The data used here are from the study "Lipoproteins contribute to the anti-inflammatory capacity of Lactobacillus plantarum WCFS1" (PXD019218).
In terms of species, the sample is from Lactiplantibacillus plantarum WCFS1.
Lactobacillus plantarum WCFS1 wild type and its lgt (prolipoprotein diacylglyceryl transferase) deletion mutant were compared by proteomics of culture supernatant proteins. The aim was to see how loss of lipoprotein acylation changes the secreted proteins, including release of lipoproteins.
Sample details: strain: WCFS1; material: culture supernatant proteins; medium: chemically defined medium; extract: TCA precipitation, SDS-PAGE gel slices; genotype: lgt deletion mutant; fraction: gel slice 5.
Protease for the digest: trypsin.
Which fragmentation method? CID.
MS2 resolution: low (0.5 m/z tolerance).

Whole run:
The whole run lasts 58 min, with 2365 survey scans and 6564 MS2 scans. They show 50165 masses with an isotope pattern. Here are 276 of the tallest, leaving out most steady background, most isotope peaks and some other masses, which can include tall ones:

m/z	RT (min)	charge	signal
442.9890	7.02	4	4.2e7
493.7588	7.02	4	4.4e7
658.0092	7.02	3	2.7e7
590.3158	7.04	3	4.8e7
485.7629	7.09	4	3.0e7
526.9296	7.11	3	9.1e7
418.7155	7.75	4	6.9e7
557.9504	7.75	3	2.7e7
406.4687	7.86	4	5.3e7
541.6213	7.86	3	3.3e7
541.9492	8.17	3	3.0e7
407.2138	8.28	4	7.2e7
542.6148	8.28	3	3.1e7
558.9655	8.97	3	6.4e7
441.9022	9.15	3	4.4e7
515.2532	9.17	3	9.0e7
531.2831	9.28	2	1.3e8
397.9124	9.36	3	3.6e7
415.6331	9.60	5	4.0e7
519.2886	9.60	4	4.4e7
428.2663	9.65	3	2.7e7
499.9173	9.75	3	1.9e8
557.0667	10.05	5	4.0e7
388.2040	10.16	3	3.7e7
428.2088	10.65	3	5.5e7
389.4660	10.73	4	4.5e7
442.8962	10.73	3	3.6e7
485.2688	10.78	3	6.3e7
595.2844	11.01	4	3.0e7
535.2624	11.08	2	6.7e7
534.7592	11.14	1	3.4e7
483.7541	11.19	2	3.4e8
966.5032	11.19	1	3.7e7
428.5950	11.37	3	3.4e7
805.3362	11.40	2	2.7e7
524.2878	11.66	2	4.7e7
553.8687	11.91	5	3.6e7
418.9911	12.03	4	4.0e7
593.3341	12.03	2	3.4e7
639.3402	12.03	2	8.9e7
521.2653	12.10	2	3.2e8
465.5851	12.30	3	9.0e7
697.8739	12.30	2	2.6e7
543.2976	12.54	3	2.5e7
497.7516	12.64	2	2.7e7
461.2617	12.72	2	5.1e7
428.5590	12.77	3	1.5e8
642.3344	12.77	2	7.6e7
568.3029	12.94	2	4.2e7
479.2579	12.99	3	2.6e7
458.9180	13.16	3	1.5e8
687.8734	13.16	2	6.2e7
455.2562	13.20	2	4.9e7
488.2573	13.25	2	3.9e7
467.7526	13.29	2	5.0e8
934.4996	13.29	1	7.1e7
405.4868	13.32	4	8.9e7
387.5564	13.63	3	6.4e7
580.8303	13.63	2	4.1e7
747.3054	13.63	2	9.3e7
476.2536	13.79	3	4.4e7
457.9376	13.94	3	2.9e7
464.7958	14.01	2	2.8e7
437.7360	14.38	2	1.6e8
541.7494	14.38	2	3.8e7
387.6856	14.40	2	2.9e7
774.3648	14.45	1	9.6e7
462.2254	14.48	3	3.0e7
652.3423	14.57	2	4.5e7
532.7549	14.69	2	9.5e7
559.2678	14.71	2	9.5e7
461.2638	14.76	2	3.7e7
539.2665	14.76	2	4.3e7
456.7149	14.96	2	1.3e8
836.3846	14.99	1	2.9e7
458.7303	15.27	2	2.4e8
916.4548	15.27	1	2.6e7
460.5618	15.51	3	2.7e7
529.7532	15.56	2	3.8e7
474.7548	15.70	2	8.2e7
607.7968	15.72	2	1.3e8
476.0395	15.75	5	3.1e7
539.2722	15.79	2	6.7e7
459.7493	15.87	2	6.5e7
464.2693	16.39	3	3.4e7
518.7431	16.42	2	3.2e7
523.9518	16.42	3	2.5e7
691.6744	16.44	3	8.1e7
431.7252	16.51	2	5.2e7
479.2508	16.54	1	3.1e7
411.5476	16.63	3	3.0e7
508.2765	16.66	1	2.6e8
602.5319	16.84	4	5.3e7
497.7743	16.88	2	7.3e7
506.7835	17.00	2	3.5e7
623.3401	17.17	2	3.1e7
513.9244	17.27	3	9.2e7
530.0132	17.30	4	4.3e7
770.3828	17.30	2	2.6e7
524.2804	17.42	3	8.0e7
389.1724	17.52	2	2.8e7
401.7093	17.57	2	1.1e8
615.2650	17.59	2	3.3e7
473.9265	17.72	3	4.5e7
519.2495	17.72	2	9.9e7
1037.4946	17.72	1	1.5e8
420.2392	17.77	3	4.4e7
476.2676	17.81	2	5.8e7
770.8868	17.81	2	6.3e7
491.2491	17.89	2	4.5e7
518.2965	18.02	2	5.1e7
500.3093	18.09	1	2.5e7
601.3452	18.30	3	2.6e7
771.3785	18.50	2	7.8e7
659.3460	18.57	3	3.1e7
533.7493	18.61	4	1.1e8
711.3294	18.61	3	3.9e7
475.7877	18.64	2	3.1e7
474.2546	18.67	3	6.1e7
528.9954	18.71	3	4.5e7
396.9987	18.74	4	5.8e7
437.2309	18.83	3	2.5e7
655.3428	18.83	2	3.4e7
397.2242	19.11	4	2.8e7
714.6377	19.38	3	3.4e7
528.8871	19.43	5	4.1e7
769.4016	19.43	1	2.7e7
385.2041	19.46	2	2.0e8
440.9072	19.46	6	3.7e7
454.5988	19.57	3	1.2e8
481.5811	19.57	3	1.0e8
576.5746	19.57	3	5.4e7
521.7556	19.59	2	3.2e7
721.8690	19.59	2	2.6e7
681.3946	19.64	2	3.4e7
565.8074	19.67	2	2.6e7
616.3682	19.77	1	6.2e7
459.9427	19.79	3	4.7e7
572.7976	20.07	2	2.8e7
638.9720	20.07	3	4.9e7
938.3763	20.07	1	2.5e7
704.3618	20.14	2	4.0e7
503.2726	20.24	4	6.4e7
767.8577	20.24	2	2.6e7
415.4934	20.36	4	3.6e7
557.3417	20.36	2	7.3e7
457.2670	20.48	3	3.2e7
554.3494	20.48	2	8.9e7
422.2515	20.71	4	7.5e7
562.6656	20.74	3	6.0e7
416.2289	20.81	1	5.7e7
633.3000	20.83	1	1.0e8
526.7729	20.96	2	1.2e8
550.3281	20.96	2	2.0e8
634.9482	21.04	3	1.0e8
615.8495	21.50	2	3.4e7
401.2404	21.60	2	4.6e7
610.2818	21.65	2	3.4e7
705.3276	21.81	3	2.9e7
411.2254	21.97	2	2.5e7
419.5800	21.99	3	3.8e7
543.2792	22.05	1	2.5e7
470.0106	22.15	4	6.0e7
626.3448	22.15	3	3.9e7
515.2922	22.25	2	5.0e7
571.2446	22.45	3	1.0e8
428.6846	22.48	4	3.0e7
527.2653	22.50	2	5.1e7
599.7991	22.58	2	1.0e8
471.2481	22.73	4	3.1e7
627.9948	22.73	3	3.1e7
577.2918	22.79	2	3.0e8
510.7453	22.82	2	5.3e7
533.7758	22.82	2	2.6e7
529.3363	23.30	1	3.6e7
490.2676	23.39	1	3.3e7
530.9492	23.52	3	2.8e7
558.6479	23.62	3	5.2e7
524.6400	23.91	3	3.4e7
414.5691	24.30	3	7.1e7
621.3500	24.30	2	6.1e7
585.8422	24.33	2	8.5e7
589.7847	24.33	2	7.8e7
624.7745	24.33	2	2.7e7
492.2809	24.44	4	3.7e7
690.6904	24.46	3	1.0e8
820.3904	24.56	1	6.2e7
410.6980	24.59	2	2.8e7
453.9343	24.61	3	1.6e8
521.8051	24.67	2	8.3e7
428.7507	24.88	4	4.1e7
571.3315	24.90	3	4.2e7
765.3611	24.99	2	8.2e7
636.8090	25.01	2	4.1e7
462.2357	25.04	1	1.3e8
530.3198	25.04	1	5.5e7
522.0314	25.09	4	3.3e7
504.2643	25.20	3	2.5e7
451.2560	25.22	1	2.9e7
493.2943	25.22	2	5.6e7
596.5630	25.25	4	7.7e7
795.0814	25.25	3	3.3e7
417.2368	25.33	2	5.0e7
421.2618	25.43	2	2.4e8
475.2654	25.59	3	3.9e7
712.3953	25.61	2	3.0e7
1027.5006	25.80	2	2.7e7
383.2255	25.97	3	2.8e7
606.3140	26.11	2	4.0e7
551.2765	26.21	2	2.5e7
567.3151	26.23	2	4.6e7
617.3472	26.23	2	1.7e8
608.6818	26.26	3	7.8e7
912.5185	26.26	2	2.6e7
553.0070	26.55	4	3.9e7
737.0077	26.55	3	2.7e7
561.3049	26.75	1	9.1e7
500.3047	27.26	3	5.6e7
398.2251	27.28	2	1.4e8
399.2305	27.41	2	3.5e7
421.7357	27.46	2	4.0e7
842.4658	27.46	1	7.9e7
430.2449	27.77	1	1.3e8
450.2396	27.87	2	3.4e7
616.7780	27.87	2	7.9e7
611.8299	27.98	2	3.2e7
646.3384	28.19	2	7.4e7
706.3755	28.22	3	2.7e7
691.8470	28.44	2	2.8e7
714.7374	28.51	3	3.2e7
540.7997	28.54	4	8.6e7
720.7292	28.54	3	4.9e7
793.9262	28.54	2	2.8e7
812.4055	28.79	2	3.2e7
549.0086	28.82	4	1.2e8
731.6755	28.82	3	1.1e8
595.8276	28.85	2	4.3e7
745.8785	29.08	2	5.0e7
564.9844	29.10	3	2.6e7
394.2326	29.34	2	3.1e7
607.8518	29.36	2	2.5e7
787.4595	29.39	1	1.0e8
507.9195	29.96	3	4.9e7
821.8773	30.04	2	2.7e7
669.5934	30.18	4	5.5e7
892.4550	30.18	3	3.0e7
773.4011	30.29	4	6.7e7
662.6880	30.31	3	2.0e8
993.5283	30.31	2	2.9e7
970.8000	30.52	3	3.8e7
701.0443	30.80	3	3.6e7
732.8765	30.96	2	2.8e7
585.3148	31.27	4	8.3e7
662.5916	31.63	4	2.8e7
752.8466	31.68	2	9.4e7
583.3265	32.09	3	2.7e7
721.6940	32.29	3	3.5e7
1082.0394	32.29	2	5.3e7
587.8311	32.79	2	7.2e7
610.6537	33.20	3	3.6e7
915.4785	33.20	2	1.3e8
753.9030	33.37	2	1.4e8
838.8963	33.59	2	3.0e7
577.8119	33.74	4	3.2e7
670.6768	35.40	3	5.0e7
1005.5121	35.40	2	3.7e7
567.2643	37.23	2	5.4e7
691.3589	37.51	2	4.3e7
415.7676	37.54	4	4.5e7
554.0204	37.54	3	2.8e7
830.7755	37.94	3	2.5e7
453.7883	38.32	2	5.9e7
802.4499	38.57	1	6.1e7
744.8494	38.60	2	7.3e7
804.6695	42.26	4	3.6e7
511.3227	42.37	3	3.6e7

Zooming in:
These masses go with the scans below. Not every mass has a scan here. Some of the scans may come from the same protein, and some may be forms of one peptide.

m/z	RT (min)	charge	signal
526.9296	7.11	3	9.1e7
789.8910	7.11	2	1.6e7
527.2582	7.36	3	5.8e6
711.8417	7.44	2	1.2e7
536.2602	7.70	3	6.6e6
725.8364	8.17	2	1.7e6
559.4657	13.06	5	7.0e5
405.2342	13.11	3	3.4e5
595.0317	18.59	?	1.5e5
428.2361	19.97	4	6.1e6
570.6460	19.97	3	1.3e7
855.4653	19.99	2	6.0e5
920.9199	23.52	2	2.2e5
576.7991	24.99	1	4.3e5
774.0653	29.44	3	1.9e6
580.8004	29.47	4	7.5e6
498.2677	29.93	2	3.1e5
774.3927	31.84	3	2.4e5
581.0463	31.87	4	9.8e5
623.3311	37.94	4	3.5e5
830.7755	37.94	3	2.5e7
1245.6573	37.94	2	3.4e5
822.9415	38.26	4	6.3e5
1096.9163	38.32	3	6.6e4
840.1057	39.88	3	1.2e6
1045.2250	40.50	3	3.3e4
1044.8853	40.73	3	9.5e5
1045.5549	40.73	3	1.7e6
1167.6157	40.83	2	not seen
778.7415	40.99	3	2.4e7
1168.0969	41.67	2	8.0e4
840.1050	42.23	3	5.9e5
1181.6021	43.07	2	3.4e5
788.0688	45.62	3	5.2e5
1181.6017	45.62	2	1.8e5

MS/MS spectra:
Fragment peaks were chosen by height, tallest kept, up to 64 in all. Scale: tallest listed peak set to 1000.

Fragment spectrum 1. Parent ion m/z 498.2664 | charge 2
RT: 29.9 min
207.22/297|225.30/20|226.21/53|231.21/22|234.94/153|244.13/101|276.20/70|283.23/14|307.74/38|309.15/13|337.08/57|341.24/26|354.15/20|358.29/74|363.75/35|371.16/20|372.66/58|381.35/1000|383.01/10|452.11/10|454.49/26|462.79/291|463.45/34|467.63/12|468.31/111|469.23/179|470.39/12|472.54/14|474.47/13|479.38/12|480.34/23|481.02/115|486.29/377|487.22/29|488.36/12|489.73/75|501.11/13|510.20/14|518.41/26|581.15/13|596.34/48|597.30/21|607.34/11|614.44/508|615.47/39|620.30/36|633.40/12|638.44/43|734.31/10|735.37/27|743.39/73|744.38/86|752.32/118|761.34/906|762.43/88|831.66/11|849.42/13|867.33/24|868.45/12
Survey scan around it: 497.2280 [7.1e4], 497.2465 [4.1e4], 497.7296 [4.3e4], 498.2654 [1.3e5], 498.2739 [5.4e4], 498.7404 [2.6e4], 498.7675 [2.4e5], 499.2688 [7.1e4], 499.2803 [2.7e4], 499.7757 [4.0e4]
Possible identities:
#1 AYFKQNPK (99%)
Peak labels: 381.35 = y6²⁺; 761.34 = y6; 614.44 = y5; 486.29 = y4; 207.22 = a2; 462.79 = y7²⁺; 469.23 = y4-NH3; 234.94 = b2; 752.32 = b6; 468.31 = y4-H2O; 244.13 = y2; 762.43 = y6 13C; 744.38 = y6-NH3; 358.29 = y3; 743.39 = y6-H2O; 226.21 = y2-H2O; 596.34 = y5-H2O; 638.44 = b5; 615.47 = y5 13C; 307.74 = y5²⁺; 620.30 = b5-H2O; 487.22 = y4 13C; 735.37 = b6-NH3; 341.24 = y3-NH3; 470.39 = y4-NH3 13C

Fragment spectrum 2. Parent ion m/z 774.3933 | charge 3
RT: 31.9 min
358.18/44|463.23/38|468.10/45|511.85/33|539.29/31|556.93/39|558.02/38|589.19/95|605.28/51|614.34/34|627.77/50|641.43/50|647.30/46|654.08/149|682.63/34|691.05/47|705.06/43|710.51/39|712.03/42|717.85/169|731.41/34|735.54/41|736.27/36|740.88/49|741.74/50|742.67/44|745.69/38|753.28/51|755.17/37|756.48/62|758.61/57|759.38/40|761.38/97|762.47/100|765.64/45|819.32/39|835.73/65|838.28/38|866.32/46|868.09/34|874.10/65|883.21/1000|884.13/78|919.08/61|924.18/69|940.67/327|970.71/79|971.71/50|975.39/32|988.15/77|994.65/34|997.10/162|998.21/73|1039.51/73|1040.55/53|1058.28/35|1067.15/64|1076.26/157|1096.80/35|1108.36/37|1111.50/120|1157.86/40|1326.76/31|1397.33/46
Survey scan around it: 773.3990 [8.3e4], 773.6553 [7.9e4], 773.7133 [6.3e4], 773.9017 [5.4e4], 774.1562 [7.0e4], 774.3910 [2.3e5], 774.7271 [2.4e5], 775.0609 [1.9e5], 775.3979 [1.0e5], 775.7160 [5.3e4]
Possible identities:
#1 VAGTIN[Deamidated]SRESFYAYFKQNPK (95%)
Peak labels: 883.21 = y14²⁺; 940.67 = y15²⁺; 717.85 = y18³⁺; 997.10 = y16²⁺; 1076.26 = y18²⁺; 1111.50 = y19²⁺; 761.38 = y6 or y12²⁺; 589.19 = y14³⁺; 358.18 = y3; 614.34 = y5; 539.29 = b6-H2O; 1326.76 = b12

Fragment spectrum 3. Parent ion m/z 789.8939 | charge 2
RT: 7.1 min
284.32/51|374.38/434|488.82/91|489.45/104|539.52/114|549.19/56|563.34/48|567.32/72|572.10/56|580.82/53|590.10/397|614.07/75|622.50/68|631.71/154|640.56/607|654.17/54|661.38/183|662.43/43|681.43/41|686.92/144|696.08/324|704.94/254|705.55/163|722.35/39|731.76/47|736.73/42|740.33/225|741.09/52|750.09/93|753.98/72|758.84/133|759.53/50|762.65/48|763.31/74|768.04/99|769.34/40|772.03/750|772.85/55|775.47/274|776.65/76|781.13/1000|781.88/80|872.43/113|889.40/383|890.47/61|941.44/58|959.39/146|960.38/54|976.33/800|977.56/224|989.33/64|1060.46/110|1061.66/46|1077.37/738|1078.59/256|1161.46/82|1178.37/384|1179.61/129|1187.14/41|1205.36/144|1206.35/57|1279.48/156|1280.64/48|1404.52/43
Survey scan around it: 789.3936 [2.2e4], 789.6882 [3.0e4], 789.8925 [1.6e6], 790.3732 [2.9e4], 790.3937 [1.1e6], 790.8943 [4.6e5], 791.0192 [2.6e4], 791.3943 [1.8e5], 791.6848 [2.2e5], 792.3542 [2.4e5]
Possible identities:
#1 VAETTTSNNATDAKR (99%)
Peak labels: 781.13 = parent-H2O²⁺; 976.33 = y9; 1077.37 = y10; 640.56 = y12²⁺; 374.38 = y3; 590.10 = y5; 1178.37 = y11; 889.40 = y8; 775.47 = y7; 704.94 = y13²⁺; 740.33 = y14²⁺; 661.38 = y6; 1279.48 = y12; 959.39 = y9-NH3; 1205.36 = b12; 539.52 = y10²⁺; 872.43 = y8-NH3; 1060.46 = y10-NH3; 488.82 = y9²⁺; 1161.46 = y11-NH3; 776.65 = y7 13C; 989.33 = b10; 890.47 = y8 13C; 1206.35 = b12 13C; 572.10 = y5-H2O; 960.38 = y9-NH3 13C; 1280.64 = y12 13C; 1061.66 = y10-NH3 13C; 1404.52 = b14; 662.43 = y6 13C

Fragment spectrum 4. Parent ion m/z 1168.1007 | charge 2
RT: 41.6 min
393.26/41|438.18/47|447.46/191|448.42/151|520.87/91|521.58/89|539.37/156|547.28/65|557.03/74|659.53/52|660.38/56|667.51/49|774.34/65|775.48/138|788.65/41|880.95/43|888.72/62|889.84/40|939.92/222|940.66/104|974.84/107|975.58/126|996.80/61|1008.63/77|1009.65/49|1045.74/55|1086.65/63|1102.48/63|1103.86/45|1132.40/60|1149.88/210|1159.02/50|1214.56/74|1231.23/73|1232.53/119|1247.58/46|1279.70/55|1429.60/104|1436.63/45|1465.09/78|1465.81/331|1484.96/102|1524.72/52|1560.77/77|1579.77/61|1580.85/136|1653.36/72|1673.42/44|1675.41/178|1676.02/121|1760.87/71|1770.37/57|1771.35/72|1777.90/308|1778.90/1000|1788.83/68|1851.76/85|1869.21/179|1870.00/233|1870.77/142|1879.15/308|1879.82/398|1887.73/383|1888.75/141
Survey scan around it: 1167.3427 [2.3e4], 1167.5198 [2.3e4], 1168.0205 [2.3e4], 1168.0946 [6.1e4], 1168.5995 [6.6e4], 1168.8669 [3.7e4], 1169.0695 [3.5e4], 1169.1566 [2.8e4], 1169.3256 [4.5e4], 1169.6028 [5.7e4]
Possible identities:
#1 LGATITPTDSFQQSIDLVSQ[Deamidated]GR (90%)
Peak labels: 1778.90 = y16; 1879.82 = y17; 1887.73 = b18; 1465.81 = y13; 1870.00 = b18-H2O; 539.37 = b6-H2O; 1888.75 = b18 13C; 775.48 = y7; 1580.85 = y14; 975.58 = y9; 1676.02 = b16; 1232.53 = b12; 1429.60 = b14-H2O; 940.66 = y17²⁺; 1560.77 = b15; 1788.83 = b17; 547.28 = y5; 888.72 = y8; 660.38 = y6; 438.18 = b5-H2O; 1103.86 = y10; 889.84 = y8 13C

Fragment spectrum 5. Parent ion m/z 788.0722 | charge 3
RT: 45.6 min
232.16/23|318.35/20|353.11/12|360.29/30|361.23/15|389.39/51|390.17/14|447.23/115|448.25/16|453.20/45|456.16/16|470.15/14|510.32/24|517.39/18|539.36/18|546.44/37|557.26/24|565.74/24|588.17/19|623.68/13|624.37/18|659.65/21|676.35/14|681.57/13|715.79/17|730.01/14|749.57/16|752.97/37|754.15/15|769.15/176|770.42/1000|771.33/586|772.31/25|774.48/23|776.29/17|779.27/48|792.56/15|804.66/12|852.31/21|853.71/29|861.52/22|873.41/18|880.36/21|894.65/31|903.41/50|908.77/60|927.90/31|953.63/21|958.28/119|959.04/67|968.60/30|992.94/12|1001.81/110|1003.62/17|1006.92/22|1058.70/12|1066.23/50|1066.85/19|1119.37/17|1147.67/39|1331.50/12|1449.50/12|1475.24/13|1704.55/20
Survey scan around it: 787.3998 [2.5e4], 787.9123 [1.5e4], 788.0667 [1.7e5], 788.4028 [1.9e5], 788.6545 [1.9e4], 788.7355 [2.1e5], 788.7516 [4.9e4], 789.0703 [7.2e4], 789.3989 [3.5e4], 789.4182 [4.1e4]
Possible identities:
#1 LGATITPTDSFQQS[Formyl]IDLVSQGR (25%)
#2 LGATITPTDS[Formyl]FQQSIDLVSQGR (10%)
Peak labels for the first candidate: 958.28 = b18²⁺; 447.23 = y4; 1001.81 = y18-H2O²⁺ or b19²⁺; 1066.23 = b20²⁺; 903.41 = y16²⁺; 546.44 = y5; 894.65 = y16-H2O²⁺; 360.29 = y3; 565.74 = y10²⁺; 557.26 = b6; 774.48 = y7; 232.16 = y2; 659.65 = y6; 448.25 = y4 13C

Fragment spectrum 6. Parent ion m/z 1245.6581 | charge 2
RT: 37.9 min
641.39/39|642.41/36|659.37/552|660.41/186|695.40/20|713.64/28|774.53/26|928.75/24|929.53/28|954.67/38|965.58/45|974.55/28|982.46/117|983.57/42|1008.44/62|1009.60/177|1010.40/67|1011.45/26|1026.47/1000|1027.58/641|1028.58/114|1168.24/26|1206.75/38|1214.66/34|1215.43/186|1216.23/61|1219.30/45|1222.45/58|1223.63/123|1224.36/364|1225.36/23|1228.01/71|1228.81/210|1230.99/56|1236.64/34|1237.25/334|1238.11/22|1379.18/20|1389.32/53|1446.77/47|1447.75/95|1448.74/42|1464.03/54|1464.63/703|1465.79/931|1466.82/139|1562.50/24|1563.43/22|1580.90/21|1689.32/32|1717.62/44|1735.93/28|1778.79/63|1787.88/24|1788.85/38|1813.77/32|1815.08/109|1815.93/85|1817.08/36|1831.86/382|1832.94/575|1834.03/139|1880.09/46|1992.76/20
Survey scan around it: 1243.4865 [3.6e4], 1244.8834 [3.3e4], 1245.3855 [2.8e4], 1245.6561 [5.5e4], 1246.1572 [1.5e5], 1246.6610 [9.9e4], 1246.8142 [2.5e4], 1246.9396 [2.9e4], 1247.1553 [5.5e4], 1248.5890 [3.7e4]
Possible identities:
#1 RLGATITPTDSFQQSIDLVSQGR (90%)
Peak labels: 1026.47 = b10; 1464.63 = y13; 1027.58 = b10 13C; 659.37 = y6; 1831.86 = b17; 660.41 = y6 13C; 1009.60 = b10-NH3; 1447.75 = y13-NH3; 1008.44 = b10-H2O; 1446.77 = y13-H2O; 1448.74 = y13-NH3 13C; 641.39 = y6-H2O; 1236.64 = parent-H2O²⁺; 1813.77 = b17-H2O; 974.55 = y9; 774.53 = y7; 695.40 = b7-H2O

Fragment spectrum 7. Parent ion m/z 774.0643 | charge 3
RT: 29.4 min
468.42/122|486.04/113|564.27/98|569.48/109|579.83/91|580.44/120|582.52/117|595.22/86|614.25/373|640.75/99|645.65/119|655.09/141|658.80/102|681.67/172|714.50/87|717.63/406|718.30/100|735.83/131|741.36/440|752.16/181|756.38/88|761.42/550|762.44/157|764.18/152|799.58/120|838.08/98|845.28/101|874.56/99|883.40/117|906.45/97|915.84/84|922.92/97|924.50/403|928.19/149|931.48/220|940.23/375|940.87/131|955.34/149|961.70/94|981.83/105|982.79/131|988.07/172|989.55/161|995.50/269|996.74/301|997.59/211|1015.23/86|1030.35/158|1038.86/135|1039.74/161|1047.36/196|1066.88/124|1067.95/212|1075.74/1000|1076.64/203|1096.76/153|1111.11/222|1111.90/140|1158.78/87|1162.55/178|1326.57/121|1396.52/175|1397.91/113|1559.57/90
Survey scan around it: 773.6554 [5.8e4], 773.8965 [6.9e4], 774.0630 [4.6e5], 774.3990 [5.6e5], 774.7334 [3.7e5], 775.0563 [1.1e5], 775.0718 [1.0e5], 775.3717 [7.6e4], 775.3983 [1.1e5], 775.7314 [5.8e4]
Relative to scan 2, this peptide measures about 0.99 Da lighter. Recurring here: that scan's y5, y14²⁺, y15²⁺, y16²⁺, y18³⁺ and y19²⁺.
Possible identities:
#1 VAGTINSRESFYAYFKQNPK (99%)
Peak labels: 1075.74 = y18²⁺; 761.42 = y6; 741.36 = y19³⁺; 717.63 = y18³⁺; 924.50 = y7; 940.23 = y15²⁺; 614.25 = y5; 996.74 = y16²⁺; 995.50 = y8; 1111.11 = y19²⁺; 1162.55 = b11; 762.44 = y6 13C; 883.40 = y14²⁺; 981.83 = b17²⁺; 906.45 = y7-H2O; 579.83 = y9²⁺

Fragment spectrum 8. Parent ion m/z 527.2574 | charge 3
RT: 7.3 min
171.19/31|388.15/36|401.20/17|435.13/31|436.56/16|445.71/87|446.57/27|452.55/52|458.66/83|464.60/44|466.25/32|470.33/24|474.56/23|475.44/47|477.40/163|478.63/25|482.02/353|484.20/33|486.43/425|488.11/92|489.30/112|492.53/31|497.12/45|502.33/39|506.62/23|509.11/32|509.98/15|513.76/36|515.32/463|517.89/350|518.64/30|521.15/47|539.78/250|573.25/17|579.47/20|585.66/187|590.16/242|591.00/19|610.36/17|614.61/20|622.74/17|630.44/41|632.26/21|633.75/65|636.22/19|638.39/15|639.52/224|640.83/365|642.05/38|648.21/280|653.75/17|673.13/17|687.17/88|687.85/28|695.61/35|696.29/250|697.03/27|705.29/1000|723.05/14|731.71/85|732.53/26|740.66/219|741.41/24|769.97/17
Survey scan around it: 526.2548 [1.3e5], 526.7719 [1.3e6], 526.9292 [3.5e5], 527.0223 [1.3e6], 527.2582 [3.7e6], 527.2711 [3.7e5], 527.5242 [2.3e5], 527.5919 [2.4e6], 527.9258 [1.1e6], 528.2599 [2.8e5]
Against scan 3, the neutral mass is about 0.98 Da heavier. The peaks in common include scan 3's y10²⁺, y12²⁺, y13²⁺ and y14²⁺.
Possible identities:
#1 VAETTTSN[Deamidated]NATDAKR (80%)
#2 VAETTTSNN[Deamidated]ATDAKR (10%)
Peak labels for the first candidate: 705.29 = y13²⁺; 640.83 = y12²⁺; 539.78 = y10²⁺; 696.29 = y13-H2O²⁺; 590.16 = y5 or y11²⁺; 639.52 = b13²⁺; 740.66 = y14²⁺; 489.30 = y4; 445.71 = y8²⁺; 502.33 = b5; 484.20 = b5-H2O; 171.19 = b2

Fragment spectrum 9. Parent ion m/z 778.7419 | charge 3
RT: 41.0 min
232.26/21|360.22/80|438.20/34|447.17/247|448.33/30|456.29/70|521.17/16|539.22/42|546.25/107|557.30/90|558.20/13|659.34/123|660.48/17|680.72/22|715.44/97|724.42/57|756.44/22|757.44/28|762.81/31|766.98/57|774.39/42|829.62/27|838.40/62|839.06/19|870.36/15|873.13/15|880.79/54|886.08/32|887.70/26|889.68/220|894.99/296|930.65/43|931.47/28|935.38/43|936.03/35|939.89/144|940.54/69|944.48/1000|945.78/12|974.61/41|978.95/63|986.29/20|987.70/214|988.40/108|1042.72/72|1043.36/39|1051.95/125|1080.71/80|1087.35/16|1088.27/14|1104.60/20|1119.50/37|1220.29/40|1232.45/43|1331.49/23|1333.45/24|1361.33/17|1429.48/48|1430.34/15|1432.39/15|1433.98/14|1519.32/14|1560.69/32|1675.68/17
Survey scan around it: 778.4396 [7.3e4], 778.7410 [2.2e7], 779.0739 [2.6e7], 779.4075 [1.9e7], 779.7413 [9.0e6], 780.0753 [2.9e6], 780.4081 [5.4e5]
Against scan 4, the neutral mass is about 0.98 Da lighter. The peaks in common include scan 4's b12, b15 and b16.
Possible identities:
#1 LGATITPTDSFQQSIDLVSQGR (99%)
Peak labels: 944.48 = b18²⁺; 894.99 = b17²⁺; 447.17 = y4; 889.68 = y16²⁺; 939.89 = y17²⁺; 1051.95 = b20²⁺; 659.34 = y6; 988.40 = b19²⁺; 546.25 = y5; 715.44 = b14-H2O²⁺; 557.30 = b6; 360.22 = y3; 1080.71 = b21²⁺; 456.29 = b5; 978.95 = b19-H2O²⁺; 838.40 = b16²⁺; 1232.45 = b12; 935.38 = b18-H2O²⁺; 774.39 = y7; 539.22 = b6-H2O; 974.61 = y9; 438.20 = b5-H2O; 886.08 = b17-H2O²⁺; 1560.69 = b15; 448.33 = y4 13C; 757.44 = y7-NH3; 756.44 = y7-H2O; 1104.60 = b11; 1675.68 = b16; 660.48 = y6 13C; 558.20 = b6 13C

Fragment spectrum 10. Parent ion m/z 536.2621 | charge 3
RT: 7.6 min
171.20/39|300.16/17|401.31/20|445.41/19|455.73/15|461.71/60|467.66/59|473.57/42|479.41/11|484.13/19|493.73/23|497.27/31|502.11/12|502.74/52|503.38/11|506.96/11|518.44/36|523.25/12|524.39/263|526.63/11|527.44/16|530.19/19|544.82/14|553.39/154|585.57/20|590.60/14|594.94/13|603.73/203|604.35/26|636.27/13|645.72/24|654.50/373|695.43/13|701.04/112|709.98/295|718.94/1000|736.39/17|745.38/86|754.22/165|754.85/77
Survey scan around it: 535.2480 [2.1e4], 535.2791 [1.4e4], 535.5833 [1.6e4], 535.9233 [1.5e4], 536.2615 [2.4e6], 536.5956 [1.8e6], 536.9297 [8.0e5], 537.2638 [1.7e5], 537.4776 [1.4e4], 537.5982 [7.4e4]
Against scan 3, the neutral mass is about 27.99 Da heavier. Shifted by that mass, divided by the ion's charge: scan 3's y10²⁺ to 553.39, y12²⁺ to 654.50, y13²⁺ to 718.94.
Possible identities:
#1 VAETTTS[Formyl]NNATDAKR (70%)
#2 VAETTT[Formyl]SNNATDAKR (15%)
Peak labels for the first candidate: 718.94 = y13²⁺; 654.50 = y12²⁺; 709.98 = y13-H2O²⁺; 603.73 = b6 or y11²⁺; 553.39 = y10²⁺; 171.20 = b2; 645.72 = y12-H2O²⁺; 401.31 = b4

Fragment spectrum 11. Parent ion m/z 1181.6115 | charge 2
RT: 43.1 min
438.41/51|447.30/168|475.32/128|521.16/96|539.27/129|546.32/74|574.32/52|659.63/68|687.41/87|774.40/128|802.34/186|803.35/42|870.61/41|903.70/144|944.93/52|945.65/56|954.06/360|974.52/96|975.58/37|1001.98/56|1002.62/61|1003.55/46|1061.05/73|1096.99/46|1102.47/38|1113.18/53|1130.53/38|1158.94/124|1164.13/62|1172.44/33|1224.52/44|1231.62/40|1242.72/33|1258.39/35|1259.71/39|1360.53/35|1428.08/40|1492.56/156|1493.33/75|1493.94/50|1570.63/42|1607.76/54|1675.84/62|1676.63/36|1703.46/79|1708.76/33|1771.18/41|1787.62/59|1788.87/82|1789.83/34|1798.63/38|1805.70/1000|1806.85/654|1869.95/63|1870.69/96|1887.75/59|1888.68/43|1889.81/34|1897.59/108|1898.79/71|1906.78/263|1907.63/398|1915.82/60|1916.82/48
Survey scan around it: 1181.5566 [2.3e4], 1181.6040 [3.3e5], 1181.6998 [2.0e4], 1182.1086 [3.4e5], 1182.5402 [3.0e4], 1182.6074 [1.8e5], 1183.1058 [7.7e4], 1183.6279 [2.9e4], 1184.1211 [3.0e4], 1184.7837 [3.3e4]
Against scan 9, the neutral mass is about 28.00 Da heavier. Recurring here: scan 9's b16. Moved by the same mass: that scan's y4 to 475.32, y5 to 574.32, y6 to 687.41, y7 to 802.34, y9 to 1002.62.
Possible identities:
#1 LGATITPTDSFQQSIDLVS[Formyl]QGR (70%)
#2 LGATITPTDSFQQS[Formyl]IDLVSQGR (10%)
Peak labels for the first candidate: 1805.70 = y16; 1806.85 = y16 13C; 954.06 = y17²⁺; 1906.78 = y17; 802.34 = y7; 1492.56 = y13; 903.70 = y16²⁺; 539.27 = b6-H2O; 475.32 = y4; 1870.69 = b18-NH3; 687.41 = y6; 1788.87 = b17; 1061.05 = y19²⁺; 1869.95 = b18-H2O; 1675.84 = b16; 1002.62 = y9; 1887.75 = b18; 1607.76 = y14; 574.32 = y5; 438.41 = b5-H2O; 1003.55 = y9 13C; 1888.68 = b18 13C; 803.35 = y7 13C; 1130.53 = y10; 1360.53 = b13; 1789.83 = b17 13C; 1172.44 = parent-H2O²⁺; 1708.76 = y15

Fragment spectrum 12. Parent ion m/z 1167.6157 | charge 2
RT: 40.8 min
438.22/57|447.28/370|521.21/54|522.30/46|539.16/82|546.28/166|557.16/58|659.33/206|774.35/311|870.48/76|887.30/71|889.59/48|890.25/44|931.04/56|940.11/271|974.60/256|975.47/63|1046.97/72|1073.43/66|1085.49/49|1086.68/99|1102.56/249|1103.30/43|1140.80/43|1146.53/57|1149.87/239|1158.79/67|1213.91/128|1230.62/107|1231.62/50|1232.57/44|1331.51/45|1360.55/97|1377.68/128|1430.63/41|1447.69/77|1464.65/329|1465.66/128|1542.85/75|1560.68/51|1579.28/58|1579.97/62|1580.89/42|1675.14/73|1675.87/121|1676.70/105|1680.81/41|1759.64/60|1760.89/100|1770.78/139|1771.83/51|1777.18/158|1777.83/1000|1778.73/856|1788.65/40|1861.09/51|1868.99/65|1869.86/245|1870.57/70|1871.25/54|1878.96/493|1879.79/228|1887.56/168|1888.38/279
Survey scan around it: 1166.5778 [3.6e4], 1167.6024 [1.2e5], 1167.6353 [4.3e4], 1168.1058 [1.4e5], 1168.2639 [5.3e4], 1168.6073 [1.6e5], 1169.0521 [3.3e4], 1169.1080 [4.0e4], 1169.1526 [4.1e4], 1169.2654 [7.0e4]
The same neutral mass as scan 9, at another charge and at about the same time. Shared peaks include that scan's b16, y4, y5, y6, y7, y9, y16²⁺ and y17²⁺.
Possible identities:
#1 LGATITPTDSFQQSIDLVSQGR (99%)
Peak labels: 1777.83 = y16; 1778.73 = y16 13C; 1878.96 = y17; 447.28 = y4; 1464.65 = y13; 774.35 = y7; 940.11 = y17²⁺; 974.60 = y9; 1102.56 = y10; 1869.86 = b18-H2O; 1879.79 = y17 13C; 659.33 = y6; 546.28 = y5; 1770.78 = b17-H2O; 1377.68 = y12; 1465.66 = y13 13C; 1675.87 = b16; 1230.62 = y11; 1676.70 = b16 13C; 1760.89 = y16-NH3 or a17; 1086.68 = b11-H2O; 1360.55 = b13; 539.16 = b6-H2O; 1542.85 = b15-H2O; 1046.97 = y19²⁺; 887.30 = y8; 1158.79 = parent-H2O²⁺; 975.47 = y9 13C; 557.16 = b6; 438.22 = b5-H2O; 931.04 = y17-H2O²⁺; 1560.68 = b15; 1231.62 = y11 13C; 1085.49 = y10-NH3; 889.59 = y16²⁺; 1680.81 = y15; 1430.63 = b14-NH3

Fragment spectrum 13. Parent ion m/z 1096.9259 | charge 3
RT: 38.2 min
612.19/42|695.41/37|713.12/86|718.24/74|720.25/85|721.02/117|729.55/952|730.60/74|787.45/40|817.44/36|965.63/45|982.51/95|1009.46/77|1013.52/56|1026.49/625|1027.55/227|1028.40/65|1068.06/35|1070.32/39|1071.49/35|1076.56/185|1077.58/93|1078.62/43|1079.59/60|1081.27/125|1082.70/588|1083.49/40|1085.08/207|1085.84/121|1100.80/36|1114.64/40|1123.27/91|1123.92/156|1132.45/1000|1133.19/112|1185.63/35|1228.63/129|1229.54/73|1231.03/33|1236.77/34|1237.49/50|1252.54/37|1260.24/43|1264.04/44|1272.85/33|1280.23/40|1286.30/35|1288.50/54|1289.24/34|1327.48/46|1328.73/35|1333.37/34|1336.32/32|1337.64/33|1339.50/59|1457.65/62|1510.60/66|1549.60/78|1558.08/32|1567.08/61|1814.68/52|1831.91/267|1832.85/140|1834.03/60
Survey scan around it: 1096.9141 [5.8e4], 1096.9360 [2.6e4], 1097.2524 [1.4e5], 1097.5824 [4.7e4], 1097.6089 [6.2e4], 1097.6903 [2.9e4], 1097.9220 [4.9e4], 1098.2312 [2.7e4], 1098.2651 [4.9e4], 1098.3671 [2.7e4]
Compared with scan 6, the neutral mass is about 798.45 Da heavier. Shared peaks include that scan's b10 and b17. Shifted by that mass: that scan's y6 to 1457.65 (y14 here).
Possible identities:
#1 RLGATITPTDSFQQSIDLVSQGRVAGTINSR (90%)
Peak labels: 1132.45 = y21²⁺; 729.55 = y14²⁺; 1026.49 = b10; 1831.91 = b17; 1027.55 = b10 13C; 1832.85 = b17 13C; 1228.63 = y12-NH3; 1123.27 = y21-H2O²⁺; 713.12 = b7; 1009.46 = b10-NH3; 718.24 = y7; 1229.54 = y12-NH3 13C; 1457.65 = y14; 1567.08 = y30²⁺; 1288.50 = y24²⁺; 612.19 = b6; 817.44 = y8; 1286.30 = b24²⁺; 1236.77 = b23²⁺

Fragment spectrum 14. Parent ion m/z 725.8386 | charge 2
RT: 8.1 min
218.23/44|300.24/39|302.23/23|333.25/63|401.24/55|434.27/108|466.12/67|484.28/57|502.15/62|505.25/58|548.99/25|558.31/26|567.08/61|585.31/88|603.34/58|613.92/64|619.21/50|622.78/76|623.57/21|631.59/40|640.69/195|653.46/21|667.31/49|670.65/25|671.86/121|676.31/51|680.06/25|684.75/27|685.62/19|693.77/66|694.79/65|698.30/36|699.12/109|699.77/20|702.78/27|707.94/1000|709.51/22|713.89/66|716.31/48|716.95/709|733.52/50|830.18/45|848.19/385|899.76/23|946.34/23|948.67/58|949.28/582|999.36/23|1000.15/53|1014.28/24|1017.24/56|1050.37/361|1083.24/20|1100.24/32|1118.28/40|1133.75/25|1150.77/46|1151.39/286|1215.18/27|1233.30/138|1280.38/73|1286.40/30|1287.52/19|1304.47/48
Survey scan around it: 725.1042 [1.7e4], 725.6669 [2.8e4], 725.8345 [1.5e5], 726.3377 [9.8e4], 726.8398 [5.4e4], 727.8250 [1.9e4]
Compared with scan 3, the neutral mass is about 128.11 Da lighter. Moved by the same mass, divided by the ion's charge: that scan's y9 to 848.19 (y8 here), y10 to 949.28 (y9 here), y11 to 1050.37 (y10 here), y12 to 1151.39 (y11 here), y13²⁺ to 640.69 (y12²⁺ here).
Possible identities:
#1 VAETTTS[Formyl]NNATDAK (90%)
Peak labels: 716.95 = parent-H2O²⁺; 949.28 = y9; 848.19 = y8; 1050.37 = y10; 1151.39 = y11; 640.69 = y12²⁺; 1233.30 = b12; 434.27 = y4; 585.31 = b6-H2O; 1280.38 = y12; 333.25 = y3; 502.15 = b5; 603.34 = b6; 505.25 = y5; 484.28 = b5-H2O; 1017.24 = b10; 401.24 = b4; 676.31 = y13²⁺; 619.21 = y6; 716.31 = y7-NH3; 1304.47 = b13; 830.18 = y8-H2O; 218.23 = y2; 1118.28 = b11; 300.24 = b3; 1286.40 = b13-H2O; 946.34 = b9; 999.36 = b10-H2O

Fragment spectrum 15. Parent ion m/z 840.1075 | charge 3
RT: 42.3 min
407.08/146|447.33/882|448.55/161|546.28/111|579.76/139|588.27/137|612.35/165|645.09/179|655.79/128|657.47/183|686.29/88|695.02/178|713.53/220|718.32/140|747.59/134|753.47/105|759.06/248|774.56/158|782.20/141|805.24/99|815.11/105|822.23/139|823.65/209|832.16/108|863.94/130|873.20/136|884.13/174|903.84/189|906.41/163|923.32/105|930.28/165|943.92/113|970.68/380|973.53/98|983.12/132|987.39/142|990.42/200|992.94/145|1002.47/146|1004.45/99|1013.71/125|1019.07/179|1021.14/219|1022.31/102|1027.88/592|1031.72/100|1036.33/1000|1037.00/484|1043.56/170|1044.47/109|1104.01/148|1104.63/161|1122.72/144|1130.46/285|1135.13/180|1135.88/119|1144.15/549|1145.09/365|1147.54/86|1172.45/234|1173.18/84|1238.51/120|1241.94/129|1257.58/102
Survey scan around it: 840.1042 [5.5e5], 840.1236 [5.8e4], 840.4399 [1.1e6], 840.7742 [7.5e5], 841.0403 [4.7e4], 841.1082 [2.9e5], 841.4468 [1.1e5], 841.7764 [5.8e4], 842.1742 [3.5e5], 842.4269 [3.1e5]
Possible identities:
#1 RLGATITPTDSFQQS[Formyl]IDLVSQGR (40%)
Peak labels: 1036.33 = b19²⁺; 447.33 = y4; 1144.15 = b21²⁺; 1130.46 = y10; 759.06 = b14²⁺; 713.53 = b7; 903.84 = y16²⁺; 612.35 = b6; 774.56 = y7; 1002.47 = y9; 987.39 = b18²⁺; 873.20 = b16²⁺; 546.28 = y5

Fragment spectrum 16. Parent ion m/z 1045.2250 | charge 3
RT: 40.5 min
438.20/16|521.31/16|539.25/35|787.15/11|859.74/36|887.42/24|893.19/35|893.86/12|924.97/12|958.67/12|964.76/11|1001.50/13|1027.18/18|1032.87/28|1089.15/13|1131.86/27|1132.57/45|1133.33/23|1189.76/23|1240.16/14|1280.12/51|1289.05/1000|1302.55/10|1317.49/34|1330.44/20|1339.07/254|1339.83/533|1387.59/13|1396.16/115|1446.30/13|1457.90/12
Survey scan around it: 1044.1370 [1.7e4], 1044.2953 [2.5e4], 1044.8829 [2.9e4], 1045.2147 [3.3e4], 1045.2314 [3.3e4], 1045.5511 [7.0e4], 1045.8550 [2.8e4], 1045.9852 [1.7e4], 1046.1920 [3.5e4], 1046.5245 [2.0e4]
Possible identities:
#1 LGATITPTDSFQQSIDLVSQGRVAGTINSR selected as M+1 (60%)
#2 LGATITPTDSFQQSIDLVSQGRVAGTIN[Deamidated]SR (10%)
#3 LGATITPTDSFQQ[Deamidated]SIDLVSQGRVAGTINSR (5%)
#4 LGATITPTDSFQQSIDLVSQ[Deamidated]GRVAGTINSR (5%)
Peak labels for the first candidate: 1289.05 = y24²⁺; 1339.07 = y25²⁺; 1396.16 = y26²⁺; 1132.57 = y21²⁺; 859.74 = y24³⁺; 539.25 = b6-H2O; 893.19 = y25³⁺; 1189.76 = y22²⁺; 1330.44 = y25-H2O²⁺

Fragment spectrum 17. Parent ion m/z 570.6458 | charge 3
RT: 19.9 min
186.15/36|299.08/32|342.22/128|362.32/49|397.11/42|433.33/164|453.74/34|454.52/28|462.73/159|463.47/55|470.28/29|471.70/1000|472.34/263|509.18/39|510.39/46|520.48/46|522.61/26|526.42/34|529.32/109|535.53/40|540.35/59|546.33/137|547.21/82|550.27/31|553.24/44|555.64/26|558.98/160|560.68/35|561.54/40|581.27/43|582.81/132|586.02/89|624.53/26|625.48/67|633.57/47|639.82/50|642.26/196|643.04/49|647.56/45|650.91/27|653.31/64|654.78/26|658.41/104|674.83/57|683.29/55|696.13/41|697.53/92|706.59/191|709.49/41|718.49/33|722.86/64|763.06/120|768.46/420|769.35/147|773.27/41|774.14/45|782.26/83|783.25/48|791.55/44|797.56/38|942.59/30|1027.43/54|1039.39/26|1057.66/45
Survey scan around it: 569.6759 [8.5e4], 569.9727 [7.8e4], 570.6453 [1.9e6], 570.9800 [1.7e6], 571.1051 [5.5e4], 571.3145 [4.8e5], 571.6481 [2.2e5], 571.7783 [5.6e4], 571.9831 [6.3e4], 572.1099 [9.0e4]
Possible identities:
#1 ANIKLIDSGDHIASQK (99%)
Peak labels: 471.70 = y9²⁺; 768.46 = b7; 642.26 = y12²⁺; 706.59 = y13²⁺; 433.33 = y4; 462.73 = y9-H2O²⁺; 769.35 = b7 13C; 546.33 = y5; 582.81 = b11²⁺; 342.22 = y6²⁺; 763.06 = y14²⁺; 529.32 = y10²⁺ or y5-NH3; 697.53 = y13-H2O²⁺; 586.02 = y11²⁺; 782.26 = b15²⁺; 625.48 = a6; 540.35 = b5; 674.83 = b13²⁺; 683.29 = y6; 362.32 = y3; 186.15 = b2; 718.49 = b14²⁺; 299.08 = b3; 942.59 = y9

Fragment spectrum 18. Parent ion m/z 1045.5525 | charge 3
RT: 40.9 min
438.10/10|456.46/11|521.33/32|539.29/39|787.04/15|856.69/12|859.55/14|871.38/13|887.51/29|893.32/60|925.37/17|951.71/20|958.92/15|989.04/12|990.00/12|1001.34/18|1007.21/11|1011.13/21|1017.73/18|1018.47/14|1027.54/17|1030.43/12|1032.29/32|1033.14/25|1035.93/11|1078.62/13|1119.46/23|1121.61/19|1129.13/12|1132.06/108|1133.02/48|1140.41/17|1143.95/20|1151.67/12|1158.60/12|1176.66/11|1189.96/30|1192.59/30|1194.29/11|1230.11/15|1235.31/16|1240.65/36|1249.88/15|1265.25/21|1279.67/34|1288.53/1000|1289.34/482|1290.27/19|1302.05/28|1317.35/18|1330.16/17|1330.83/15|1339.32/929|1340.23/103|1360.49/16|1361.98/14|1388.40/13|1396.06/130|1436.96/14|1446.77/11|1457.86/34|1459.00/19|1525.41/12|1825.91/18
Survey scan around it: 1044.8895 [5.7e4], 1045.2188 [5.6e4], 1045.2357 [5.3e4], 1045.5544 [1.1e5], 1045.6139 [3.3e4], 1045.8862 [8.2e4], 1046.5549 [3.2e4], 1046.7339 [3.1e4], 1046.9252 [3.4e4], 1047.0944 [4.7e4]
Possible identities:
#1 LGATITPTDSFQQSIDLVSQGRVAGTIN[Deamidated]SR selected as M+1 (65%)
#2 LGATITPTDSFQQSIDLVSQ[Deamidated]GRVAGTINSR selected as M+1 (10%)
#3 LGATITPTDSFQQ[Deamidated]SIDLVSQGRVAGTINSR selected as M+1 (10%)
Peak labels for the first candidate: 1339.32 = y25²⁺; 1396.06 = y26²⁺; 539.29 = b6-H2O; 1240.65 = y23²⁺; 1189.96 = y22²⁺; 887.51 = y17²⁺; 951.71 = y18²⁺

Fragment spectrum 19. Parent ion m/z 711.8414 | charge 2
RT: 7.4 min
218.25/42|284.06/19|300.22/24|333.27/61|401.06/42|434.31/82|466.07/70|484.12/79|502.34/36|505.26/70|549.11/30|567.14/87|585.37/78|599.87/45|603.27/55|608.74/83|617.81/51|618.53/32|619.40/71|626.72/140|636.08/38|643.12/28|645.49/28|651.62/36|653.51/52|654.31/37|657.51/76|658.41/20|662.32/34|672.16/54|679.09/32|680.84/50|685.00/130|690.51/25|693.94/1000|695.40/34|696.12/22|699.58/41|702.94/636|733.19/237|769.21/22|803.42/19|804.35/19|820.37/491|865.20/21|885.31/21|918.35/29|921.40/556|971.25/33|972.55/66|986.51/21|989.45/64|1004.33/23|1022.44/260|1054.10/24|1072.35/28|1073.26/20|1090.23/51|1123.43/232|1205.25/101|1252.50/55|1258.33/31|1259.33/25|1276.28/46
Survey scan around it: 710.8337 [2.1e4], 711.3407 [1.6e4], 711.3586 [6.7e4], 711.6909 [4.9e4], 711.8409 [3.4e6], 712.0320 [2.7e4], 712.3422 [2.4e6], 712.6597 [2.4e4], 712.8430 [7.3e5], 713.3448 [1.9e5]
Against scan 14, the neutral mass is about 27.99 Da lighter. Shared peaks include scan 14's b4, b5, b6, y2, y3, y4, y5 and y6. Shifted by that mass: that scan's b9 to 918.35, b10 to 989.45, y8 to 820.37, y9 to 921.40, y10 to 1022.44.
Possible identities:
#1 VAETTTSNNATDAK (99%)
Peak labels: 702.94 = parent-H2O²⁺; 921.40 = y9; 820.37 = y8; 1022.44 = y10; 733.19 = y7; 1123.43 = y11; 626.72 = y12²⁺; 434.31 = y4; 484.12 = b5-H2O; 585.37 = b6-H2O; 619.40 = y6; 505.26 = y5; 989.45 = b10; 333.27 = y3; 603.27 = b6; 1252.50 = y12; 401.06 = b4; 218.25 = y2; 502.34 = b5; 918.35 = b9; 300.22 = b3; 804.35 = b8; 803.42 = y8-NH3

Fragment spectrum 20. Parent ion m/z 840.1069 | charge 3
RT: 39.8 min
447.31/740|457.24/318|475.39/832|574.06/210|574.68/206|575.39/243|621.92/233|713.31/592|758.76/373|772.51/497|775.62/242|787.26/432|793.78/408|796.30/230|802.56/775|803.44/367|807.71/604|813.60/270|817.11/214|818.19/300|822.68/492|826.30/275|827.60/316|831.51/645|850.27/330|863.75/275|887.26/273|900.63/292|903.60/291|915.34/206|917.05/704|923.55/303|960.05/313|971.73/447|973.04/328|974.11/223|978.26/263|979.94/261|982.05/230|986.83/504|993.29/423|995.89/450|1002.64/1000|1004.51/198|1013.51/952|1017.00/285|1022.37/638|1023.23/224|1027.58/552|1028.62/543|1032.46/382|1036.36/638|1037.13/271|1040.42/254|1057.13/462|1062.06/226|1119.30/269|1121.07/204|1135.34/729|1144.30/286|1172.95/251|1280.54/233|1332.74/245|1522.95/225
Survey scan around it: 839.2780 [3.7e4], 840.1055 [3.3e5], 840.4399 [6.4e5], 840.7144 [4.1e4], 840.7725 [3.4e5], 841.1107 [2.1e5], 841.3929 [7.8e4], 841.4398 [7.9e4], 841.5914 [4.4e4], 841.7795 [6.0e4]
Possible identities:
#1 RLGATITPTDSFQQSIDLVS[Formyl]QGR (35%)
Peak labels: 1002.64 = y9; 475.39 = y4; 802.56 = y7; 803.44 = y7 13C; 973.04 = b18²⁺; 903.60 = y16²⁺; 1144.30 = b21²⁺; 1172.95 = b22²⁺ or y22-H2O²⁺

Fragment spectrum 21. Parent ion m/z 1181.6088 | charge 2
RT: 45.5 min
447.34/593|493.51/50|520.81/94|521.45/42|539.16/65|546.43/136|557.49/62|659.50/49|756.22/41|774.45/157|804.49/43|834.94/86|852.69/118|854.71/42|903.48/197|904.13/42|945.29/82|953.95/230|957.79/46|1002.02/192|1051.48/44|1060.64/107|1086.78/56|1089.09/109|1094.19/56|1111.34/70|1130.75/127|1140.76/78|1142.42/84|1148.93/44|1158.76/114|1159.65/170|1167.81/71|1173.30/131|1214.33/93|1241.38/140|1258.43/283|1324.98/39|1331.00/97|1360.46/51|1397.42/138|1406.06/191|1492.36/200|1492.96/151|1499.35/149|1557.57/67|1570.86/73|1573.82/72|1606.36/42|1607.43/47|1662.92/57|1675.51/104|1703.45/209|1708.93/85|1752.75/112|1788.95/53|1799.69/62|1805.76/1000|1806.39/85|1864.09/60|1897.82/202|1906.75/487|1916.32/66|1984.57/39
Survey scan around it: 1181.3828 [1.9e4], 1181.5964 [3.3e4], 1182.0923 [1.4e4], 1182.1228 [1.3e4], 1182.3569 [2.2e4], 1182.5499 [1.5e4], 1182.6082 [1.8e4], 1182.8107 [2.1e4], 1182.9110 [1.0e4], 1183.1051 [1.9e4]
Against scan 12, the neutral mass is about 27.99 Da heavier. Shared peaks include that scan's b6, y4, y5, y6 and y7. Moved by the same mass: that scan's y10 to 1130.75, y11 to 1258.43, y13 to 1492.96, y15 to 1708.93, y16 to 1805.76.
Possible identities:
#1 LGATITPTDSFQQS[Formyl]IDLVSQGR (85%)
Peak labels: 1805.76 = y16; 447.34 = y4; 1906.75 = y17; 1258.43 = y11; 953.95 = y17²⁺; 1897.82 = b18-H2O; 903.48 = y16²⁺; 774.45 = y7; 1492.96 = y13; 546.43 = y5; 1130.75 = y10; 1708.93 = y15; 945.29 = y17-H2O²⁺; 1570.86 = b15-H2O; 539.16 = b6-H2O; 557.49 = b6; 1086.78 = b11-H2O; 659.50 = y6; 804.49 = y14²⁺

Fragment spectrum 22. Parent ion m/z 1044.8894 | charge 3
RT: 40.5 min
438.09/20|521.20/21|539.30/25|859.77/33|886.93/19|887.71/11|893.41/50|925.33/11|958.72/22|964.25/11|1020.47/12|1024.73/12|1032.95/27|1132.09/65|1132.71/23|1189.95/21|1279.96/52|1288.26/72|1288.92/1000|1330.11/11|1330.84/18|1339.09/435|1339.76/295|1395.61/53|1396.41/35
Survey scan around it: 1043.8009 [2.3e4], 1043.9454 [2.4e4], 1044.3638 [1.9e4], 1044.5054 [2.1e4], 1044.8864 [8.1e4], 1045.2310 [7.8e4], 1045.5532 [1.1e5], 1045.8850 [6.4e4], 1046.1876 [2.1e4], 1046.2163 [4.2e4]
Compared with scan 21, the neutral mass is about 770.44 Da heavier. Moved by the same mass, divided by the ion's charge: that scan's y14²⁺ to 1189.95 (y22²⁺ here), y16²⁺ to 1288.92 (y24²⁺ here), y17²⁺ to 1339.09 (y25²⁺ here).
Possible identities:
#1 LGATITPTDSFQQSIDLVSQGRVAGTINSR (60%)
Peak labels: 1288.92 = y24²⁺; 1339.09 = y25²⁺; 1132.09 = y21²⁺; 1395.61 = y26²⁺; 893.41 = y25³⁺; 859.77 = y24³⁺; 539.30 = b6-H2O; 1189.95 = y22²⁺

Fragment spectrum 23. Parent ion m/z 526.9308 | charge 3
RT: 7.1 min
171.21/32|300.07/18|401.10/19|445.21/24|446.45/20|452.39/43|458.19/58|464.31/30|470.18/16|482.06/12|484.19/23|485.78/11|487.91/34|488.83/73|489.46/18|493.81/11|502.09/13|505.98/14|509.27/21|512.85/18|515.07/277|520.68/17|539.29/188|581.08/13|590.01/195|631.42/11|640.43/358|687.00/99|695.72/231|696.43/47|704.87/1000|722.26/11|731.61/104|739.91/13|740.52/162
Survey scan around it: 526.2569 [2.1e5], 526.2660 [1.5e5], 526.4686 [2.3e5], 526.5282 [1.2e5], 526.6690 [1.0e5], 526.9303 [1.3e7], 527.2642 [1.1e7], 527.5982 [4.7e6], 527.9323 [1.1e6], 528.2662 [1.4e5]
Same neutral mass as scan 3, at another charge and at about the same time. The peaks in common include scan 3's y9²⁺, y10²⁺, y12²⁺, y13²⁺ and y14²⁺.
Possible identities:
#1 VAETTTSNNATDAKR (99%)
Peak labels: 704.87 = y13²⁺; 640.43 = y12²⁺; 695.72 = y13-H2O²⁺; 590.01 = y11²⁺ or y5; 539.29 = y10²⁺; 740.52 = y14²⁺; 731.61 = y14-H2O²⁺ or y14-NH3²⁺; 488.83 = y9²⁺; 171.21 = b2; 445.21 = y8²⁺; 484.19 = b5-H2O

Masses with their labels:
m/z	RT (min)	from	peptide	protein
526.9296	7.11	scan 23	VAETTTSNNATDAKR	Cystine ABC transporter, substrate binding protein (F9UTB5)
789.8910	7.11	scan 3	VAETTTSNNATDAKR	Cystine ABC transporter, substrate binding protein (F9UTB5)
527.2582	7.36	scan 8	VAETTTSN[Deamidated]NATDAKR (site uncertain)	Cystine ABC transporter, substrate binding protein (F9UTB5)
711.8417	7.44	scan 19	VAETTTSNNATDAK	Cystine ABC transporter, substrate binding protein (F9UTB5)
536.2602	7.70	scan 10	VAETTTS[Formyl]NNATDAKR (site uncertain)	Cystine ABC transporter, substrate binding protein (F9UTB5)
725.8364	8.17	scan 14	VAETTTS[Formyl]NNATDAK	Cystine ABC transporter, substrate binding protein (F9UTB5)
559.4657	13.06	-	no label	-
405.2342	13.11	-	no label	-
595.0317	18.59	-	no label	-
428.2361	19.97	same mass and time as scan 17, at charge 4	ANIKLIDSGDHIASQK	Cystine ABC transporter, substrate binding protein (F9UTB5)
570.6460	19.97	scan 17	ANIKLIDSGDHIASQK	Cystine ABC transporter, substrate binding protein (F9UTB5)
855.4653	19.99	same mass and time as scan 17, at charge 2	ANIKLIDSGDHIASQK	Cystine ABC transporter, substrate binding protein (F9UTB5)
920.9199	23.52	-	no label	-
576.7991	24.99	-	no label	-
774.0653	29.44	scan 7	VAGTINSRESFYAYFKQNPK	Cystine ABC transporter, substrate binding protein (F9UTB5)
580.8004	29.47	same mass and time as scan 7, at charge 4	VAGTINSRESFYAYFKQNPK	Cystine ABC transporter, substrate binding protein (F9UTB5)
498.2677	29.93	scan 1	AYFKQNPK	Cystine ABC transporter, substrate binding protein (F9UTB5)
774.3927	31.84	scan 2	VAGTIN[Deamidated]SRESFYAYFKQNPK	Cystine ABC transporter, substrate binding protein (F9UTB5)
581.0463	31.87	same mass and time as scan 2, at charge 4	VAGTIN[Deamidated]SRESFYAYFKQNPK	Cystine ABC transporter, substrate binding protein (F9UTB5)
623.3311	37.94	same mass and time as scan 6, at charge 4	RLGATITPTDSFQQSIDLVSQGR	Cystine ABC transporter, substrate binding protein (F9UTB5)
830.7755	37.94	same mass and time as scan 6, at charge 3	RLGATITPTDSFQQSIDLVSQGR	Cystine ABC transporter, substrate binding protein (F9UTB5)
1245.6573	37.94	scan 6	RLGATITPTDSFQQSIDLVSQGR	Cystine ABC transporter, substrate binding protein (F9UTB5)
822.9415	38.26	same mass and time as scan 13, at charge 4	RLGATITPTDSFQQSIDLVSQGRVAGTINSR	Cystine ABC transporter, substrate binding protein (F9UTB5)
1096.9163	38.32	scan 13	RLGATITPTDSFQQSIDLVSQGRVAGTINSR	Cystine ABC transporter, substrate binding protein (F9UTB5)
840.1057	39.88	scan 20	RLGATITPTDSFQQSIDLVS[Formyl]QGR (only a guess)	Cystine ABC transporter, substrate binding protein (F9UTB5), if the peptide is right
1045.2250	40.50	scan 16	LGATITPTDSFQQSIDLVSQGRVAGTINSR selected as M+1 (uncertain)	Cystine ABC transporter, substrate binding protein (F9UTB5), if the peptide is right
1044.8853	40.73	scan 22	LGATITPTDSFQQSIDLVSQGRVAGTINSR (uncertain)	Cystine ABC transporter, substrate binding protein (F9UTB5), if the peptide is right
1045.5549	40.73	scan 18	LGATITPTDSFQQSIDLVSQGRVAGTIN[Deamidated]SR selected as M+1 (uncertain)	Cystine ABC transporter, substrate binding protein (F9UTB5)
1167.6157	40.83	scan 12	LGATITPTDSFQQSIDLVSQGR	Cystine ABC transporter, substrate binding protein (F9UTB5)
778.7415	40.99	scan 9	LGATITPTDSFQQSIDLVSQGR	Cystine ABC transporter, substrate binding protein (F9UTB5)
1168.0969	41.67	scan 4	LGATITPTDSFQQSIDLVSQ[Deamidated]GR	Cystine ABC transporter, substrate binding protein (F9UTB5)
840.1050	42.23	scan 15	RLGATITPTDSFQQS[Formyl]IDLVSQGR (only a guess)	Cystine ABC transporter, substrate binding protein (F9UTB5), if the peptide is right
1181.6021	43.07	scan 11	LGATITPTDSFQQSIDLVS[Formyl]QGR (site uncertain)	Cystine ABC transporter, substrate binding protein (F9UTB5)
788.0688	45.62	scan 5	LGATITPTDSFQQS[Formyl]IDLVSQGR (only a guess)	Cystine ABC transporter, substrate binding protein (F9UTB5), if the peptide is right
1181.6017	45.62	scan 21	LGATITPTDSFQQS[Formyl]IDLVSQGR	Cystine ABC transporter, substrate binding protein (F9UTB5)

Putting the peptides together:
- Scans 1, 2, 3, 4, 6, 7, 8, 9, 10, 11, 12, 13, 14, 17, 18, 19, 21 and 23: 9 peptides of Cystine ABC transporter, substrate binding protein (lp_3209, F9UTB5). These scans cover residues 151-223 of its 267 residues. Scans 5, 15, 16, 20 and 22 may belong here too.